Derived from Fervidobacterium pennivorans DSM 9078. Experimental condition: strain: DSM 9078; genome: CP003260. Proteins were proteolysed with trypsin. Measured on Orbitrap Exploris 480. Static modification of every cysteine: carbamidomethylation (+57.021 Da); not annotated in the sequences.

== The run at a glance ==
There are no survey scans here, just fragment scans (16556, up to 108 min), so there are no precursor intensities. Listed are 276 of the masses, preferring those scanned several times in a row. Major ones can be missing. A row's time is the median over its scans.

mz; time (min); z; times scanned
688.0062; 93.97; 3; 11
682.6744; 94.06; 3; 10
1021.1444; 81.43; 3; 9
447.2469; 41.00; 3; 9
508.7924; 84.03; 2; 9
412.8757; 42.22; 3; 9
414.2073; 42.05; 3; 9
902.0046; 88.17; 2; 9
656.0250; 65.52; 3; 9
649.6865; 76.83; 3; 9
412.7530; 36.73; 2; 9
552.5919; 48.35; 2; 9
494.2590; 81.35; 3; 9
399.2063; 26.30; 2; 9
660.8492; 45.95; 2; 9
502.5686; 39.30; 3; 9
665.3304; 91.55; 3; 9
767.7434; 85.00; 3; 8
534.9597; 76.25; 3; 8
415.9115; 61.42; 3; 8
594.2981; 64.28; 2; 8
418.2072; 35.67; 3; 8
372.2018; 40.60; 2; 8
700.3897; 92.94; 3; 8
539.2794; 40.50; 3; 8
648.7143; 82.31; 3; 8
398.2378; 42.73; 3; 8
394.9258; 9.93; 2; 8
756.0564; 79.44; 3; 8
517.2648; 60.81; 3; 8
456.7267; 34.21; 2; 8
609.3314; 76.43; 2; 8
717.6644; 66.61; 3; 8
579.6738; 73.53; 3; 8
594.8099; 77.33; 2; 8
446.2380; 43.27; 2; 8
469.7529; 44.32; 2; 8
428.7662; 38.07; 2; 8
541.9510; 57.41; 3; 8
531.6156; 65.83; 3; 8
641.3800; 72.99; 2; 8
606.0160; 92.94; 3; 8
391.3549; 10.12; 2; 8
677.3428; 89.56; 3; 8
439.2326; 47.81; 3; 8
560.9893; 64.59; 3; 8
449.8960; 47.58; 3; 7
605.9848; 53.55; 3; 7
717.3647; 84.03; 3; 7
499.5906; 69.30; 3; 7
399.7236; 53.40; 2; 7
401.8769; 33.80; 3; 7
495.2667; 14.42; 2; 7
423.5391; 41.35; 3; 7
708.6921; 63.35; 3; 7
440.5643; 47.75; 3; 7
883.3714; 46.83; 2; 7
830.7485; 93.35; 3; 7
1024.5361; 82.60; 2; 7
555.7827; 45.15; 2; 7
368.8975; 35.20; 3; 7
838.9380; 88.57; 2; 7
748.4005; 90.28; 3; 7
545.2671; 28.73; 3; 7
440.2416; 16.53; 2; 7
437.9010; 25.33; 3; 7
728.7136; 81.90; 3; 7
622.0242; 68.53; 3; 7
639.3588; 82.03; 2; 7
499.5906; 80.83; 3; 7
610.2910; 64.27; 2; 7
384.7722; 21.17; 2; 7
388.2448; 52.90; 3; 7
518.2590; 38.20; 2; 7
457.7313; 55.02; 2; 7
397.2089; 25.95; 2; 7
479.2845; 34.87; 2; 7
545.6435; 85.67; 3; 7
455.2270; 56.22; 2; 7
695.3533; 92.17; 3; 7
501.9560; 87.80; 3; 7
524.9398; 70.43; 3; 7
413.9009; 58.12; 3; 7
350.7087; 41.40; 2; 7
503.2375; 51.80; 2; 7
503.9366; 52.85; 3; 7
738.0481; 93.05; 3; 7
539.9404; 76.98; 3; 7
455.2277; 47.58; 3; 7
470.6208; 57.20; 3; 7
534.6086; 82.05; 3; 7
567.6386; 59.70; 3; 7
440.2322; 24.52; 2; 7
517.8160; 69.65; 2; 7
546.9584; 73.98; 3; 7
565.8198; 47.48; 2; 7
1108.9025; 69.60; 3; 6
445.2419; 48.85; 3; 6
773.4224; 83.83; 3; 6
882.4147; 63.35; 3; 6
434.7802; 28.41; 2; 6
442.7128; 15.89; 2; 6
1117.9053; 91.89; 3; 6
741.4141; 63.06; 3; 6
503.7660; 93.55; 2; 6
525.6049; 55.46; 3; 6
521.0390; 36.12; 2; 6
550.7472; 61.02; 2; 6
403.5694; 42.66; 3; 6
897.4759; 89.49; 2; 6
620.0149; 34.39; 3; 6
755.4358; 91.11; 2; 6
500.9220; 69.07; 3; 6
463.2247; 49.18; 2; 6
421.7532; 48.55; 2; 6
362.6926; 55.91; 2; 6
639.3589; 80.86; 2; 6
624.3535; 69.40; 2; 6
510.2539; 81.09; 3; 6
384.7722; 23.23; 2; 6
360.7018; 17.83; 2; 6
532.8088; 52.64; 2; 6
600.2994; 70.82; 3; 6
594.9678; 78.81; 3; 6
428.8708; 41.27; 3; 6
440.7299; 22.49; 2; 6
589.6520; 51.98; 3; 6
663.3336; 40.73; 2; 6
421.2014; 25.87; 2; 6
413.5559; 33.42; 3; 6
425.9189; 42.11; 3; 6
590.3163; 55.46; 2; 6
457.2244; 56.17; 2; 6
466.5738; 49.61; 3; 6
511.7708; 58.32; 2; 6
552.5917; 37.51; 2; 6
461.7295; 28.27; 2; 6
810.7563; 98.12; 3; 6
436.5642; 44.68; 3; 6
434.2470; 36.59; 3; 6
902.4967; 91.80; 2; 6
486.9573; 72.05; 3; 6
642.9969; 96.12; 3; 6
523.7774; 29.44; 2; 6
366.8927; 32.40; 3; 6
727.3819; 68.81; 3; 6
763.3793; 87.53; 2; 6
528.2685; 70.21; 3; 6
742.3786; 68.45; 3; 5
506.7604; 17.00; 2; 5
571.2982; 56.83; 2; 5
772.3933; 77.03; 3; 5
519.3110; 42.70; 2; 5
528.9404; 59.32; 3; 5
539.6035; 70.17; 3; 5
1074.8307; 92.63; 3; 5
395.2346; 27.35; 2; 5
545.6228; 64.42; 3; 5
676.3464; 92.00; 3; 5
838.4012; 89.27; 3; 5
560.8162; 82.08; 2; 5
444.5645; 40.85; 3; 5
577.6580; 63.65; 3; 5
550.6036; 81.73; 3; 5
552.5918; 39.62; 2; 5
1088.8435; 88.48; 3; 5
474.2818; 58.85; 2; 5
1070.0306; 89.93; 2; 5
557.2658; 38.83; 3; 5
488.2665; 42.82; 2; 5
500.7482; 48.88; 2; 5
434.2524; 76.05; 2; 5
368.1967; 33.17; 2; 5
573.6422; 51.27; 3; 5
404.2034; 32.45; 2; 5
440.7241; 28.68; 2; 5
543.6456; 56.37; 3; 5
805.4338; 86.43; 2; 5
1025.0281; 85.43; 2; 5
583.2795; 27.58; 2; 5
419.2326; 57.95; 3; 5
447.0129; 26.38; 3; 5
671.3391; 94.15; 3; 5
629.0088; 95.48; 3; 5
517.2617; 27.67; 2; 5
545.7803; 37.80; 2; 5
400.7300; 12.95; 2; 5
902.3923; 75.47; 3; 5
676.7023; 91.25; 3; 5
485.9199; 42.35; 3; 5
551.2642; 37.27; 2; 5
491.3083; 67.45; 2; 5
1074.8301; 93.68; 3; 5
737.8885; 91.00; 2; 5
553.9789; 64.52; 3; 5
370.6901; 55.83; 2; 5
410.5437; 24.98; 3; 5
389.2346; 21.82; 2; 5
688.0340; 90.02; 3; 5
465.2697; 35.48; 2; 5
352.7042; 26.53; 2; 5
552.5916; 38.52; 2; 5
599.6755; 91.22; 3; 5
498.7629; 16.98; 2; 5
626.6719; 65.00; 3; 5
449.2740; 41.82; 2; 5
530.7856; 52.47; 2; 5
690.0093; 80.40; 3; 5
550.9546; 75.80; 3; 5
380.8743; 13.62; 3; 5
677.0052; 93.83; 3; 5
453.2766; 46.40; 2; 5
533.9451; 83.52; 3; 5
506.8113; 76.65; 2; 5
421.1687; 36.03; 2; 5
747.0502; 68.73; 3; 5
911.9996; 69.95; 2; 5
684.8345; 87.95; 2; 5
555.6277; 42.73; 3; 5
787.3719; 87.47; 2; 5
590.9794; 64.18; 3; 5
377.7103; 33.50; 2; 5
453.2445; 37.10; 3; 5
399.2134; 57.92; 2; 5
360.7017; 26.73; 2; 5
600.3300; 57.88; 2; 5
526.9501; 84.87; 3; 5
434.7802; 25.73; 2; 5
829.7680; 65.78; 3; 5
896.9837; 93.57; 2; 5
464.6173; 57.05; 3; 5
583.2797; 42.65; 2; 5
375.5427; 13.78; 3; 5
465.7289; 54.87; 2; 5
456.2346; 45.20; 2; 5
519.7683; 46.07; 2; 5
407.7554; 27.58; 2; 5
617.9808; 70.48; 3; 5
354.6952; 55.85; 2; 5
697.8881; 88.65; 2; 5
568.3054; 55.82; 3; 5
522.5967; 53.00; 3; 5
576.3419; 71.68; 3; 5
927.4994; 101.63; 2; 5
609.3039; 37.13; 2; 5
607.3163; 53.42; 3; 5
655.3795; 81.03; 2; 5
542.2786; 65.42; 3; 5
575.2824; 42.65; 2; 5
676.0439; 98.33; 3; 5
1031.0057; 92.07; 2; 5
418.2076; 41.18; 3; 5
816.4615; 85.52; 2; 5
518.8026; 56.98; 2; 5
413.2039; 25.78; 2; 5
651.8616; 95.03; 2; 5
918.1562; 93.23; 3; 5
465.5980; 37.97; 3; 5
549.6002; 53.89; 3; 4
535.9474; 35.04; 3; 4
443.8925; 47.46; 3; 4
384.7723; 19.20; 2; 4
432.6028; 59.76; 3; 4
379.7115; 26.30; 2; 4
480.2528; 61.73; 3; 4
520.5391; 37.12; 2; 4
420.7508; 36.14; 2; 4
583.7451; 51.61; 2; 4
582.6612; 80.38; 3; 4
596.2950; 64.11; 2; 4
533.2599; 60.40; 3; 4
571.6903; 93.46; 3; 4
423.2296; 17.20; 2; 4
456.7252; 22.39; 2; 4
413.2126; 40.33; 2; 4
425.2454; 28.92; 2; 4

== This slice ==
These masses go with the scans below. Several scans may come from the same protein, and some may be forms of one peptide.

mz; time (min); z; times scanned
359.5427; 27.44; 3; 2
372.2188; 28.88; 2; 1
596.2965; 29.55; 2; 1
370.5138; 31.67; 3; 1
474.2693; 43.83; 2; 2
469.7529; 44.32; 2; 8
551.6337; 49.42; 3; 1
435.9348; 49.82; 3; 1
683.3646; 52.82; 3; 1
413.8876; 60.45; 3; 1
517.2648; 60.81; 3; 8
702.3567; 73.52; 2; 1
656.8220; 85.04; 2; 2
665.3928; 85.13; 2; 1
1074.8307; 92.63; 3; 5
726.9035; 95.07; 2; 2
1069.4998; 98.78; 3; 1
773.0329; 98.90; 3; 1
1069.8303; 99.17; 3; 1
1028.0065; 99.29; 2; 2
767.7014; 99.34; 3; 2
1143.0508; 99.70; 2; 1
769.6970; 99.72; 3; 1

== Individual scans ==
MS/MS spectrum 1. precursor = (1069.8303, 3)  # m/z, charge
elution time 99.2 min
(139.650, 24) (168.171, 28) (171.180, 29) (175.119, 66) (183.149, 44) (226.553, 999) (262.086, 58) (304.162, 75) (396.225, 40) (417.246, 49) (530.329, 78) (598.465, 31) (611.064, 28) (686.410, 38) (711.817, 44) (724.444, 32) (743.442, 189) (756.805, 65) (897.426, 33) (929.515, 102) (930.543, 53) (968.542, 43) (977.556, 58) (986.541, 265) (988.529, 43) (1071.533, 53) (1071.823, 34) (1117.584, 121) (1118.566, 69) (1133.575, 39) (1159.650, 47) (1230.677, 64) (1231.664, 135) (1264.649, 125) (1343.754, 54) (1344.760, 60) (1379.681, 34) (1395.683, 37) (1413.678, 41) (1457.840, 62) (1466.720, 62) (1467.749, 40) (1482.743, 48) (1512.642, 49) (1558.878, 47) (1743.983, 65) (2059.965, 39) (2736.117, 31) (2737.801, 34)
Fragment annotation: 986.541 y(9); 743.442 y(7); 1264.649 y(11); 1117.584 y(10); 929.515 y(8); 530.329 y(4); 304.162 y(2); 175.119 y(1); 756.805 b(14)++; 262.086 b(2); 417.246 y(3); 1482.743 y(13); 968.542 y(9)-H2O
Peptide call: TCNDTVSKETSSSDVIAM[Oxidation]FMGWGGVLIER at M+1 [85%]; none of these [15%]

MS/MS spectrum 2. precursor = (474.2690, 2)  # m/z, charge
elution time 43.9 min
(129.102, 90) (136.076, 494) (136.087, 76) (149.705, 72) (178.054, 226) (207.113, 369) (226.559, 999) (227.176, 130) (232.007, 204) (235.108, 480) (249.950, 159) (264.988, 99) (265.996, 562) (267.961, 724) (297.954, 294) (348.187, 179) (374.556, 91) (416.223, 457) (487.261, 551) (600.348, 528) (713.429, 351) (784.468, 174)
Fragment annotation: 487.261 y(5); 600.348 y(6); 136.076 imm(Y); 235.108 b(2); 416.223 y(4); 207.113 a(2); 713.429 y(7); 348.187 b(3); 784.468 y(8); 227.176 internal-LL
Peptide call: YALLAPSGR [99%]

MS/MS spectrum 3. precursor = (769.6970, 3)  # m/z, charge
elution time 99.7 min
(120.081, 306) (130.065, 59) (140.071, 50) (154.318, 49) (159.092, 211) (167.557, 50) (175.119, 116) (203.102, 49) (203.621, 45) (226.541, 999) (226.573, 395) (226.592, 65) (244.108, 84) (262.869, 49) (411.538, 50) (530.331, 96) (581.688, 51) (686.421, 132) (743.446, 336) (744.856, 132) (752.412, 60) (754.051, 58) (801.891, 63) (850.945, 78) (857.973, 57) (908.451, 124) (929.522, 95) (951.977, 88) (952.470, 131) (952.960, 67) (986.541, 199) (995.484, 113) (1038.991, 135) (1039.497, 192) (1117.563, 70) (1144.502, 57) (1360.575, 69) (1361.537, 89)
Fragment annotation: no assignments
Peptide call: no confident match

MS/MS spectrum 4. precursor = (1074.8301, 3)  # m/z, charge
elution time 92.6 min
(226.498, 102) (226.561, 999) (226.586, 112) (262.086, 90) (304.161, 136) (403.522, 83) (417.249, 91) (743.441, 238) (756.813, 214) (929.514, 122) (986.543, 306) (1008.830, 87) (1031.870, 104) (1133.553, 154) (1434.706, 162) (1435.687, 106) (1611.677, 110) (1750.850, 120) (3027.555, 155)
Fragment annotation: 986.543 y(9); 743.441 y(7); 756.813 b(14)++; 304.161 y(2); 929.514 y(8); 1611.677 b(15); 417.249 y(3); 262.086 b(2)
Peptide call: TCNDTVSKETSSSDVIAM[Oxidation]FM[Oxidation]GWGGVLIER [90%]

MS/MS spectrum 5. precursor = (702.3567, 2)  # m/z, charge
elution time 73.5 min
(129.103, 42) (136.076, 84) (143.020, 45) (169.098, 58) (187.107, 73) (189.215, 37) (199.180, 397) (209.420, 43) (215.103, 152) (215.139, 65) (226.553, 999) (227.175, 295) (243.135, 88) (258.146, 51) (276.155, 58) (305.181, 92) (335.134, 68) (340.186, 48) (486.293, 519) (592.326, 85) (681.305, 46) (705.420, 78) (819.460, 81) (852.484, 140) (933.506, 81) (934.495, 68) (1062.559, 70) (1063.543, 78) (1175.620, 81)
Fragment annotation: 215.103 b(2); 852.484 y(8); 305.181 y(3); 592.326 y(6); 136.076 imm(Y); 705.420 y(7); 187.107 a(2); 129.103 y(1)-H2O
Peptide call: VDSSYFLSTVTGK [90%]

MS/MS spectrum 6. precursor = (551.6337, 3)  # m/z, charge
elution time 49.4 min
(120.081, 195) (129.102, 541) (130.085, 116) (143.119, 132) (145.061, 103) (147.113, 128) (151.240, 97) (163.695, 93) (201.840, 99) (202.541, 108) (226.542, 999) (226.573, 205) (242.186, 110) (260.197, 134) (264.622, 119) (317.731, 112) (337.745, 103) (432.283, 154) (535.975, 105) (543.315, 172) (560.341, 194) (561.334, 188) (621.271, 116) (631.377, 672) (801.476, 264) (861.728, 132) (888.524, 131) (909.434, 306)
Fragment annotation: 631.377 y(6); 129.102 y(1)-H2O; 909.434 b(9); 801.476 y(8); 120.081 imm(F); 560.341 y(5); 543.315 y(5)-NH3; 432.283 y(4); 260.197 y(2); 888.524 y(9); 147.113 y(1); 130.085 y(1)-NH3; 242.186 b(2); 145.061 internal-SG
Peptide call: IKFDSSSSGLAQATLK [99%]

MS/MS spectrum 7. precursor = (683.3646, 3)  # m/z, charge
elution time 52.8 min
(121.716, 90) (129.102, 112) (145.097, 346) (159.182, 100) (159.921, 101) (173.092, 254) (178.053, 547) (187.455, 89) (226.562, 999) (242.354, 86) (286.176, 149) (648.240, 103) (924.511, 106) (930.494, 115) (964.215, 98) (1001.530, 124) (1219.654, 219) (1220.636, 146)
Fragment annotation: 145.097 a(2); 173.092 b(2); 1219.654 y(11); 286.176 b(3); 1001.530 y(9); 930.494 y(8); 129.102 y(1)-H2O
Peptide call: TALSANGTIAFANVNDNVKK [90%]

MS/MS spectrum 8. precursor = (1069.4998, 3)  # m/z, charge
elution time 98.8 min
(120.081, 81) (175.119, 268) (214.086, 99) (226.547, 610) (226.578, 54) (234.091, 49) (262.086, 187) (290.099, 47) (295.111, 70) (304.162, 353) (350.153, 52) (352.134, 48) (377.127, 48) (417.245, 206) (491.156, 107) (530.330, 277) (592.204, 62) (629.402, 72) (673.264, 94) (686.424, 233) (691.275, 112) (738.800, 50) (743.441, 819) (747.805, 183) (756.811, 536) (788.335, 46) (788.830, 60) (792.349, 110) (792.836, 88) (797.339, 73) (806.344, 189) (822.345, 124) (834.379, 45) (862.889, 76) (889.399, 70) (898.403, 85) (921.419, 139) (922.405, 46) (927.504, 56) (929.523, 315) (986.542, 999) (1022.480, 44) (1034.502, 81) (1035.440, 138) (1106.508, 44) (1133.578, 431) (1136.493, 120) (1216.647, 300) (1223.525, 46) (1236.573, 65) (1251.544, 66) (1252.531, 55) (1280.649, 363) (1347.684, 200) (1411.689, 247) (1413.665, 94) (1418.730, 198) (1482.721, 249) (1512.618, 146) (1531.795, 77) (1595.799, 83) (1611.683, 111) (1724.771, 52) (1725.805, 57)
Against scan 4, this peptide measures about 15.99 Da lighter. The peaks in common include scan 4's b(2), b(14)++, b(15), y(2), y(3), y(7), y(8) and y(9).
Fragment annotation: 986.542 y(9); 743.441 y(7); 756.811 b(14)++; 1133.578 y(10); 1280.649 y(11); 304.162 y(2); 929.523 y(8); 1216.647 y(11)-CH4SO; 530.330 y(4); 175.119 y(1); 1482.721 y(13); 1411.689 y(12); 686.424 y(6); 417.245 y(3); 1347.684 y(12)-CH4SO; 1418.730 y(13)-CH4SO; 806.344 b(15)++; 262.086 b(2); 747.805 b(14)-H2O++; 1512.618 b(14); 1035.440 b(9); 1136.493 b(10); 691.275 b(6); 1611.683 b(15); 491.156 b(4); 673.264 b(6)-H2O; 898.403 b(17)++; 1595.799 y(14); 120.081 imm(F); 862.889 b(16)++; 797.339 b(15)-H2O++; 629.402 y(5); 889.399 b(17)-H2O++; 295.111 internal-FM[Oxidation]; 592.204 b(5); 1252.531 b(23)-NH3++; 350.153 internal-AMF; 1724.771 b(16); 234.091 a(2); 352.134 internal-FM[Oxidation]G; 290.099 internal-SSD; 1223.525 b(11)
Peptide call: TCNDTVSKETSSSDVIAMFM[Oxidation]GWGGVLIER [99%]

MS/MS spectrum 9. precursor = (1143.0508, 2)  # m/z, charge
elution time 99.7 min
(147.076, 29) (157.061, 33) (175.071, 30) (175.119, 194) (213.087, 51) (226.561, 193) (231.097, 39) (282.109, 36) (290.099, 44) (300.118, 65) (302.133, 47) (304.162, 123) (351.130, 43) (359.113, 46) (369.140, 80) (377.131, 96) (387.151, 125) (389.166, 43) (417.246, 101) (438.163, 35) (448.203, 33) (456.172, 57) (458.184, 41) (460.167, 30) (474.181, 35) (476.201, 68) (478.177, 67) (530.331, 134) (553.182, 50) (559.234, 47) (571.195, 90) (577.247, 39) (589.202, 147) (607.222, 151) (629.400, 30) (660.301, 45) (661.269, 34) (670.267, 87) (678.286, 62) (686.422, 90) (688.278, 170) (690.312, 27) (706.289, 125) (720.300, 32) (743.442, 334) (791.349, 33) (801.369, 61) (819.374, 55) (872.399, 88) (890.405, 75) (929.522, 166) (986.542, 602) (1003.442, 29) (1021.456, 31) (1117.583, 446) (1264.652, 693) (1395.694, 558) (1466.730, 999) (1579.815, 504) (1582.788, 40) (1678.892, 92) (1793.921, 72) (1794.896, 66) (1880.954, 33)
Relative to scan 8, the neutral mass is about 921.39 Da lighter. Shared peaks include that scan's y(2), y(3), y(4), y(5), y(6), y(7), y(8) and y(9).
Fragment annotation: 1466.730 y(13); 1264.652 y(11); 986.542 y(9); 1395.694 y(12); 1579.815 y(14); 1117.583 y(10); 743.442 y(7); 175.119 y(1); 688.278 b(7)-H2O; 929.522 y(8); 607.222 b(6); 530.331 y(4); 387.151 b(4)-H2O; 706.289 b(7); 304.162 y(2); 417.246 y(3); 377.131 internal-SSSD; 1678.892 y(15); 686.422 y(6); 872.399 b(9)-H2O; 890.405 b(9); 1793.921 y(16); 300.118 b(3)-H2O; 801.369 b(8)-H2O; 819.374 b(8); 213.087 b(2)-H2O; 302.133 internal-SDV; 290.099 internal-SSD; 389.166 internal-SSDV; 231.097 b(2); 474.181 b(5)-H2O; 157.061 internal-SS-H2O; 1880.954 y(17); 1021.456 b(10); 175.071 internal-SS; 629.400 y(5); 1003.442 b(10)-H2O; 147.076 internal-SS-CO
Peptide call: ETSSSDVIAMFMGWGGVLIER [99%]

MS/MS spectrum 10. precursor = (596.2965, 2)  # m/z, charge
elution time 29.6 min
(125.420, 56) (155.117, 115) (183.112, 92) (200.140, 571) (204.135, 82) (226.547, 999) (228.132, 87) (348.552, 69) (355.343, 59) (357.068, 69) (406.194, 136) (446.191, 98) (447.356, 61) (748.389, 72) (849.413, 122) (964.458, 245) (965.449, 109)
Fragment annotation: 200.140 a(2); 964.458 y(9); 406.194 y(4); 446.191 internal-DTTQ; 228.132 b(2); 204.135 y(2); 748.389 y(7)
Peptide call: NLDTTQLSDGK [90%]

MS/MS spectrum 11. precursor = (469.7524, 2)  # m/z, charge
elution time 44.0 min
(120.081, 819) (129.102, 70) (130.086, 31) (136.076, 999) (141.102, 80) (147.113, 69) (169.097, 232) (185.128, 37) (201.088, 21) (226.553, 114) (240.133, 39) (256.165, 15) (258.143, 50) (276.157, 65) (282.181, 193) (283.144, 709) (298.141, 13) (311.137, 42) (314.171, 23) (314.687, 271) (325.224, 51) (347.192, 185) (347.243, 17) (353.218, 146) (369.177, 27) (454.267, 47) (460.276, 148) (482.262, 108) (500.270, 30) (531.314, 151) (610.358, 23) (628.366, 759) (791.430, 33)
Fragment annotation: 136.076 imm(Y); 120.081 imm(F); 628.366 y(6); 283.144 a(2); 314.687 y(6)++; 169.097 internal-PA; 282.181 internal-PAL; 347.192 y(3); 531.314 y(5); 460.276 y(4); 353.218 internal-PALA; 482.262 internal-PALAE; 141.102 internal-PA-CO; 129.102 y(1)-H2O; 147.113 y(1); 276.157 y(2); 258.143 y(2)-H2O; 311.137 b(2); 185.128 internal-AL; 791.430 y(7); 130.086 y(1)-NH3; 610.358 y(6)-H2O; 314.171 internal-LAE; 201.088 internal-AE; 256.165 internal-ALA
Peptide call: FYPALAEK [99%]

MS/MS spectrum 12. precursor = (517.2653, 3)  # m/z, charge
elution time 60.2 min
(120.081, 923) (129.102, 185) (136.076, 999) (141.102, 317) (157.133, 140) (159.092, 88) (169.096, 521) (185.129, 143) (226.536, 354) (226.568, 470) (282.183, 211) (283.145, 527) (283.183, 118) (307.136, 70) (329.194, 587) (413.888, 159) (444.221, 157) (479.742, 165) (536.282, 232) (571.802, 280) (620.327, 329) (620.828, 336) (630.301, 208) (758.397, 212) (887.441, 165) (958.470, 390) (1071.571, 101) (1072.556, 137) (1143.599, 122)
Relative to scan 11, the neutral mass is about 611.28 Da heavier. Shifted by that mass, divided by the ion's charge: that scan's y(1) to 758.397 (y(6) here), y(2) to 887.441 (y(7) here), y(3) to 958.470 (y(8) here), y(4) to 1071.571 (y(9) here), y(6)++ to 620.327 (y(11)++ here).
Fragment annotation: 136.076 imm(Y); 120.081 imm(F); 329.194 y(3); 283.145 a(2); 169.096 internal-PA; 958.470 y(8); 620.828 y(11)++ isotope; 620.327 y(11)++; 141.102 internal-PA-CO; 571.802 y(10)++; 536.282 y(9)++; 758.397 y(6); 282.183 internal-PAL; 630.301 y(5); 479.742 y(8)++; 887.441 y(7); 413.888 y(11)+++; 444.221 y(4); 185.129 internal-AL; 157.133 internal-AL-CO; 1071.571 y(9); 159.092 imm(W); 307.136 y(5)-NH3++
Peptide call: FYPALAEKWDGPR [99%]

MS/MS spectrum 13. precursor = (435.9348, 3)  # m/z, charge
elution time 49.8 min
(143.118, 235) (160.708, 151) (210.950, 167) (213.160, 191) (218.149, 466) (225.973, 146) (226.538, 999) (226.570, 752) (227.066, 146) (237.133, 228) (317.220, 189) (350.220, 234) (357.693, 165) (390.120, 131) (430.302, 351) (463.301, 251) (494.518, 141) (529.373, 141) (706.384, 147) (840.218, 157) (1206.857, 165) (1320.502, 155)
Fragment annotation: 218.149 y(2); 430.302 y(4); 463.301 b(4); 350.220 b(3); 237.133 b(2); 317.220 y(3); 706.384 b(6); 529.373 y(5)
Peptide call: VHLIENAVLVAK [99%]

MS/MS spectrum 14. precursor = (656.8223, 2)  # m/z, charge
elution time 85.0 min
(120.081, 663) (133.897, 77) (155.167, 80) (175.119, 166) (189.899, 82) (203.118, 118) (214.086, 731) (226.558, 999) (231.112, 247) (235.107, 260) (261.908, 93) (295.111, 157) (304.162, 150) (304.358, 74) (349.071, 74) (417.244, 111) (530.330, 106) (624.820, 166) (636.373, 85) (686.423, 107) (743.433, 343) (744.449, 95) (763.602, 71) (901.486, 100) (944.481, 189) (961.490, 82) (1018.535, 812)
Fragment annotation: 1018.535 y(9); 120.081 imm(F); 231.112 b(2)-CH4SO; 175.119 y(1); 624.820 prec-CH4SO++; 295.111 b(2); 304.162 y(2); 417.244 y(3); 530.330 y(4)
Peptide call: FM[Oxidation]SWGGTLIER [99%]

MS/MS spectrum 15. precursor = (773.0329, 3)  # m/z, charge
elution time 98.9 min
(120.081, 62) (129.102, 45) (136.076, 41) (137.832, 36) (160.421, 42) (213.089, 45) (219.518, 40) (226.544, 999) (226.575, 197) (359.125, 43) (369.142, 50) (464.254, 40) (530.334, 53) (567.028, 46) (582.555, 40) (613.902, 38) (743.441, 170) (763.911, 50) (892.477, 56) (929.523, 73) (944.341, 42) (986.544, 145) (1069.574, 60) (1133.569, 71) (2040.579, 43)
Compared with scan 9, this peptide measures about 31.99 Da heavier. Recurring here: that scan's y(4), y(7), y(8) and y(9).
Fragment annotation: 743.441 y(7); 986.544 y(9); 929.523 y(8); 1133.569 y(10); 120.081 imm(F); 530.334 y(4); 213.089 b(2)-H2O
Peptide call: ETSSSDVIAM[Oxidation]FM[Oxidation]GWGGVLIER [90%]

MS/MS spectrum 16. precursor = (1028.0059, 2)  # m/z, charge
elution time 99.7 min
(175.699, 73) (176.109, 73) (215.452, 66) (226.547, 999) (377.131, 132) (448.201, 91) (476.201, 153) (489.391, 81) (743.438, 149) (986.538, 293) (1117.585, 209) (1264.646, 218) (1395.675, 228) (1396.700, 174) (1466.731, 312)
Relative to scan 9, this peptide measures about 230.09 Da lighter. The peaks in common include scan 9's y(7), y(9), y(10), y(11), y(12) and y(13). Shifted by that mass: that scan's b(6) to 377.131 (b(4) here), b(7) to 476.201 (b(5) here).
Fragment annotation: 1466.731 y(13); 986.538 y(9); 1395.675 y(12); 1264.646 y(11); 1117.585 y(10); 476.201 b(5); 743.438 y(7); 377.131 b(4); 448.201 a(5)
Peptide call: SSSDVIAMFMGWGGVLIER [90%]

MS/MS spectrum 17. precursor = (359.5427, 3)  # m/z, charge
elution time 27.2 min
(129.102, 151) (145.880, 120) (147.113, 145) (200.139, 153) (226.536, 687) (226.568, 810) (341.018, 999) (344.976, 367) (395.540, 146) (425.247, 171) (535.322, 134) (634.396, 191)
Fragment annotation: 634.396 y(5); 425.247 y(7)++; 200.139 a(2); 129.102 y(1)-H2O; 147.113 y(1); 535.322 y(4)
Peptide call: NLTNVM[Oxidation]IKK [99%]

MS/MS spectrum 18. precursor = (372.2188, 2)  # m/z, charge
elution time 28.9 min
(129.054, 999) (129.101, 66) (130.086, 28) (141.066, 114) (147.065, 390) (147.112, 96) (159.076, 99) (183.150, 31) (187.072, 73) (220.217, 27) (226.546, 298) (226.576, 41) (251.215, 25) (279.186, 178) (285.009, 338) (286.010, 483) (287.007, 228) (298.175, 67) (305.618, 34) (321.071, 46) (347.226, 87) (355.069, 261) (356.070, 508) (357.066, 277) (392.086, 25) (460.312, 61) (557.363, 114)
Fragment annotation: 279.186 y(5)++; 557.363 y(5); 159.076 a(2); 147.112 y(1); 347.226 y(3); 187.072 b(2); 129.101 y(1)-H2O; 460.312 y(4); 130.086 y(1)-NH3
Peptide call: ADPISIK [90%]

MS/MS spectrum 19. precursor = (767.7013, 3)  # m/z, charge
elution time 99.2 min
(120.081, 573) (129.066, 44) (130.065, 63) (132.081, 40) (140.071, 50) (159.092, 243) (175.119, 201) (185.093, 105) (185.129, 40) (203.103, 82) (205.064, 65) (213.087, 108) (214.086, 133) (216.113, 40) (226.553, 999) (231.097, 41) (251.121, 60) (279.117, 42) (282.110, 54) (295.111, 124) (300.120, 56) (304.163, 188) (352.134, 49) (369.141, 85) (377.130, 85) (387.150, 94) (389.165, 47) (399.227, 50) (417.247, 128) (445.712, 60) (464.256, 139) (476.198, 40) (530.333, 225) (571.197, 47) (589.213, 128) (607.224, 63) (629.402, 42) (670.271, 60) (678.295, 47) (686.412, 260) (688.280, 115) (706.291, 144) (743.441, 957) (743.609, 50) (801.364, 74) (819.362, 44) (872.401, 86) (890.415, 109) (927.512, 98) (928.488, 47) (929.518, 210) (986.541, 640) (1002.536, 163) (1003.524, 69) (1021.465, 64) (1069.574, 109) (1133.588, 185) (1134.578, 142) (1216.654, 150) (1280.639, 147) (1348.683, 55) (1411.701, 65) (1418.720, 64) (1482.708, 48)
Against scan 15, the neutral mass is about 15.99 Da lighter. Shared peaks include scan 15's y(4), y(7), y(8), y(9) and y(10).
Fragment annotation: 743.441 y(7); 986.541 y(9); 120.081 imm(F); 686.412 y(6); 159.092 imm(W); 530.333 y(4); 929.518 y(8); 175.119 y(1); 304.163 y(2); 1133.588 y(10); 1216.654 y(11)-CH4SO; 1280.639 y(11); 706.291 b(7); 417.247 y(3); 589.213 b(6)-H2O; 295.111 internal-FM[Oxidation]; 688.280 b(7)-H2O; 890.415 b(9); 213.087 b(2)-H2O; 387.150 b(4)-H2O; 872.401 b(9)-H2O; 377.130 internal-SSSD; 203.103 a(2); 801.364 b(8)-H2O; 1411.701 y(12); 205.064 internal-M[Oxidation]G; 1021.465 b(10); 1418.720 y(13)-CH4SO; 607.224 b(6); 251.121 internal-MF-CO; 300.120 b(3)-H2O; 399.227 internal-DVIA; 352.134 internal-FM[Oxidation]G; 1482.708 y(13); 389.165 internal-SSDV; 678.295 a(7); 819.362 b(8); 629.402 y(5); 279.117 internal-MF; 231.097 b(2); 185.129 internal-IA
Peptide call: ETSSSDVIAMFM[Oxidation]GWGGVLIER [99%]

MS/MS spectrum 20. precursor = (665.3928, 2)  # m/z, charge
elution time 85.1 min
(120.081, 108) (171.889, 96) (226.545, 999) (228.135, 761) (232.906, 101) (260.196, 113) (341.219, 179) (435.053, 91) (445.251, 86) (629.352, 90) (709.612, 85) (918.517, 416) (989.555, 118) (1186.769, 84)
Fragment annotation: 228.135 b(2); 918.517 y(8); 341.219 b(3); 989.555 y(9); 260.196 y(2)
Peptide call: LNIAPYIAVDLK [90%]

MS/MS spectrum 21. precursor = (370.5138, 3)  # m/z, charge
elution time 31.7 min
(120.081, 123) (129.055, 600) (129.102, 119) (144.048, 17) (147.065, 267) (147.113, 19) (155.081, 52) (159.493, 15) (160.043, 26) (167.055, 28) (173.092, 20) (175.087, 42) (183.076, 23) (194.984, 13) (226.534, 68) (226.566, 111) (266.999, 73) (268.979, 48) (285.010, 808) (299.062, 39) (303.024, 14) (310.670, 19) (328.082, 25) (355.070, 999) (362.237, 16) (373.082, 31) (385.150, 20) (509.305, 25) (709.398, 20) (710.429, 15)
Fragment annotation: no assignments
Peptide call: unidentified

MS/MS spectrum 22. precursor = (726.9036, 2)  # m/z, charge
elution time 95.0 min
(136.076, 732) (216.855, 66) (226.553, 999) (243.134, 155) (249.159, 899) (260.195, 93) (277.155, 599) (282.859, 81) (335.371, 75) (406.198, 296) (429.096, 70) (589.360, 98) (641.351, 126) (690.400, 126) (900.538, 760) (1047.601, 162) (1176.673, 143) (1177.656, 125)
Fragment annotation: 249.159 a(2); 900.538 y(8); 136.076 imm(Y); 277.155 b(2); 406.198 b(3); 1047.601 y(9); 243.134 internal-LE; 1176.673 y(10); 641.351 internal-PITTLD; 690.400 y(6); 589.360 y(5); 260.195 y(2)
Peptide call: YLEFPITTLDLK [99%]

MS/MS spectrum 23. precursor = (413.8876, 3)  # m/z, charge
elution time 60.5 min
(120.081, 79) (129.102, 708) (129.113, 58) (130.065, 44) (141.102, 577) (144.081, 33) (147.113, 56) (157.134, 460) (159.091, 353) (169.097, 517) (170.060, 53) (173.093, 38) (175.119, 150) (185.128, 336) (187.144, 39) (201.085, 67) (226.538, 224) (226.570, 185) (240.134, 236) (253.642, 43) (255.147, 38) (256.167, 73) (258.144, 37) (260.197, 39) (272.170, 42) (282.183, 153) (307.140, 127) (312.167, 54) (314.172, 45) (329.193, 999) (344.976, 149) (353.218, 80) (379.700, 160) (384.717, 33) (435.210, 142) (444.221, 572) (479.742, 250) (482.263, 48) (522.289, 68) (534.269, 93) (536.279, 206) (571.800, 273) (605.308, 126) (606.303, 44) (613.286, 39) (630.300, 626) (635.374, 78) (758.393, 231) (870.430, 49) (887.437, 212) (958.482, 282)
Relative to scan 12, this peptide measures about 310.13 Da lighter. The peaks in common include scan 12's y(4), y(5), y(6), y(7), y(8), y(8)++, y(9)++ and y(10)++.
Fragment annotation: 329.193 y(3); 630.300 y(5); 141.102 a(2); 444.221 y(4); 169.097 b(2); 157.134 internal-AL-CO; 159.091 imm(W); 185.128 internal-AL; 958.482 y(8); 571.800 y(10)++; 479.742 y(8)++; 240.134 internal-EK-H2O; 758.393 y(6); 887.437 y(7); 536.279 y(9)++; 379.700 y(6)++; 282.183 b(3); 175.119 y(1); 307.140 y(5)-NH3++; 353.218 b(4); 256.167 internal-ALA; 201.085 internal-AE; 129.113 imm(R); 312.167 y(3)-NH3; 482.263 b(5); 314.172 internal-LAE; 272.170 y(2); 173.093 internal-AE-CO; 255.147 y(2)-NH3; 258.144 internal-EK
Peptide call: PALAEKWDGPR [99%]

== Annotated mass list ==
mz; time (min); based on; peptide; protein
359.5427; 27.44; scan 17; NLTNVM[Oxidation]IKK; Uncharacterized protein (H9UEL8)
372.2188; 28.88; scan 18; ADPISIK; Uncharacterized protein (H9UEL8)
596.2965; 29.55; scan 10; NLDTTQLSDGK; Uncharacterized protein (H9UEL8)
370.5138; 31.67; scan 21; unknown; -
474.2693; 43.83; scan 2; YALLAPSGR; Nitroreductase (H9UB74)
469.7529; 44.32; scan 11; FYPALAEK; ABC-type dipeptide transport system, periplasmic component (H9UEE5)
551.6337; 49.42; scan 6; IKFDSSSSGLAQATLK; Uncharacterized protein (H9UEL8)
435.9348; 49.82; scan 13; VHLIENAVLVAK; Phosphotransacetylase (H9UAE3)
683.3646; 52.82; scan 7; TALSANGTIAFANVNDNVKK; Anti-sigma factor antagonist (H9UC61)
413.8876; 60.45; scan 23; PALAEKWDGPR; ABC-type dipeptide transport system, periplasmic component (H9UEE5)
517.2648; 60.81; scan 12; FYPALAEKWDGPR; ABC-type dipeptide transport system, periplasmic component (H9UEE5)
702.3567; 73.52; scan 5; VDSSYFLSTVTGK; Uncharacterized protein (H9UEL8)
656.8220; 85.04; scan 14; FM[Oxidation]SWGGTLIER; a variant or close relative of ABC-type dipeptide transport system, periplasmic component (H9UEE5)
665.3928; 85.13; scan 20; LNIAPYIAVDLK; Uncharacterized protein (H9UEL8)
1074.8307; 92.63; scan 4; TCNDTVSKETSSSDVIAM[Oxidation]FM[Oxidation]GWGGVLIER; ABC-type dipeptide transport system, periplasmic component (H9UEE5)
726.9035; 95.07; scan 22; YLEFPITTLDLK; Uncharacterized protein (H9UEL8)
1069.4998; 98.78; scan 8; TCNDTVSKETSSSDVIAMFM[Oxidation]GWGGVLIER; ABC-type dipeptide transport system, periplasmic component (H9UEE5)
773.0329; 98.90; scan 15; ETSSSDVIAM[Oxidation]FM[Oxidation]GWGGVLIER; ABC-type dipeptide transport system, periplasmic component (H9UEE5)
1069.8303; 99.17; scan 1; TCNDTVSKETSSSDVIAM[Oxidation]FMGWGGVLIER at M+1; ABC-type dipeptide transport system, periplasmic component (H9UEE5)
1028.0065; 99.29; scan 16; SSSDVIAMFMGWGGVLIER; ABC-type dipeptide transport system, periplasmic component (H9UEE5)
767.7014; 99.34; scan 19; ETSSSDVIAMFM[Oxidation]GWGGVLIER; ABC-type dipeptide transport system, periplasmic component (H9UEE5)
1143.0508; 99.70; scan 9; ETSSSDVIAMFMGWGGVLIER; ABC-type dipeptide transport system, periplasmic component (H9UEE5)
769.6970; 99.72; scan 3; unknown; -

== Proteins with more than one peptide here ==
- Scans 1, 4, 8, 9, 11, 12, 14, 15, 16, 19 and 23: 7 peptides of ABC-type dipeptide transport system, periplasmic component (Ferpe_1837, H9UEE5) or of its close relatives.
- Scans 5, 6, 10, 17, 18, 20 and 22: 7 peptides of Uncharacterized protein (Ferpe_1912, H9UEL8). These scans cover residues 39-50, 71-77, 112-124, 216-224, 230-245, 256-266 and 813-824 of its 833 residues.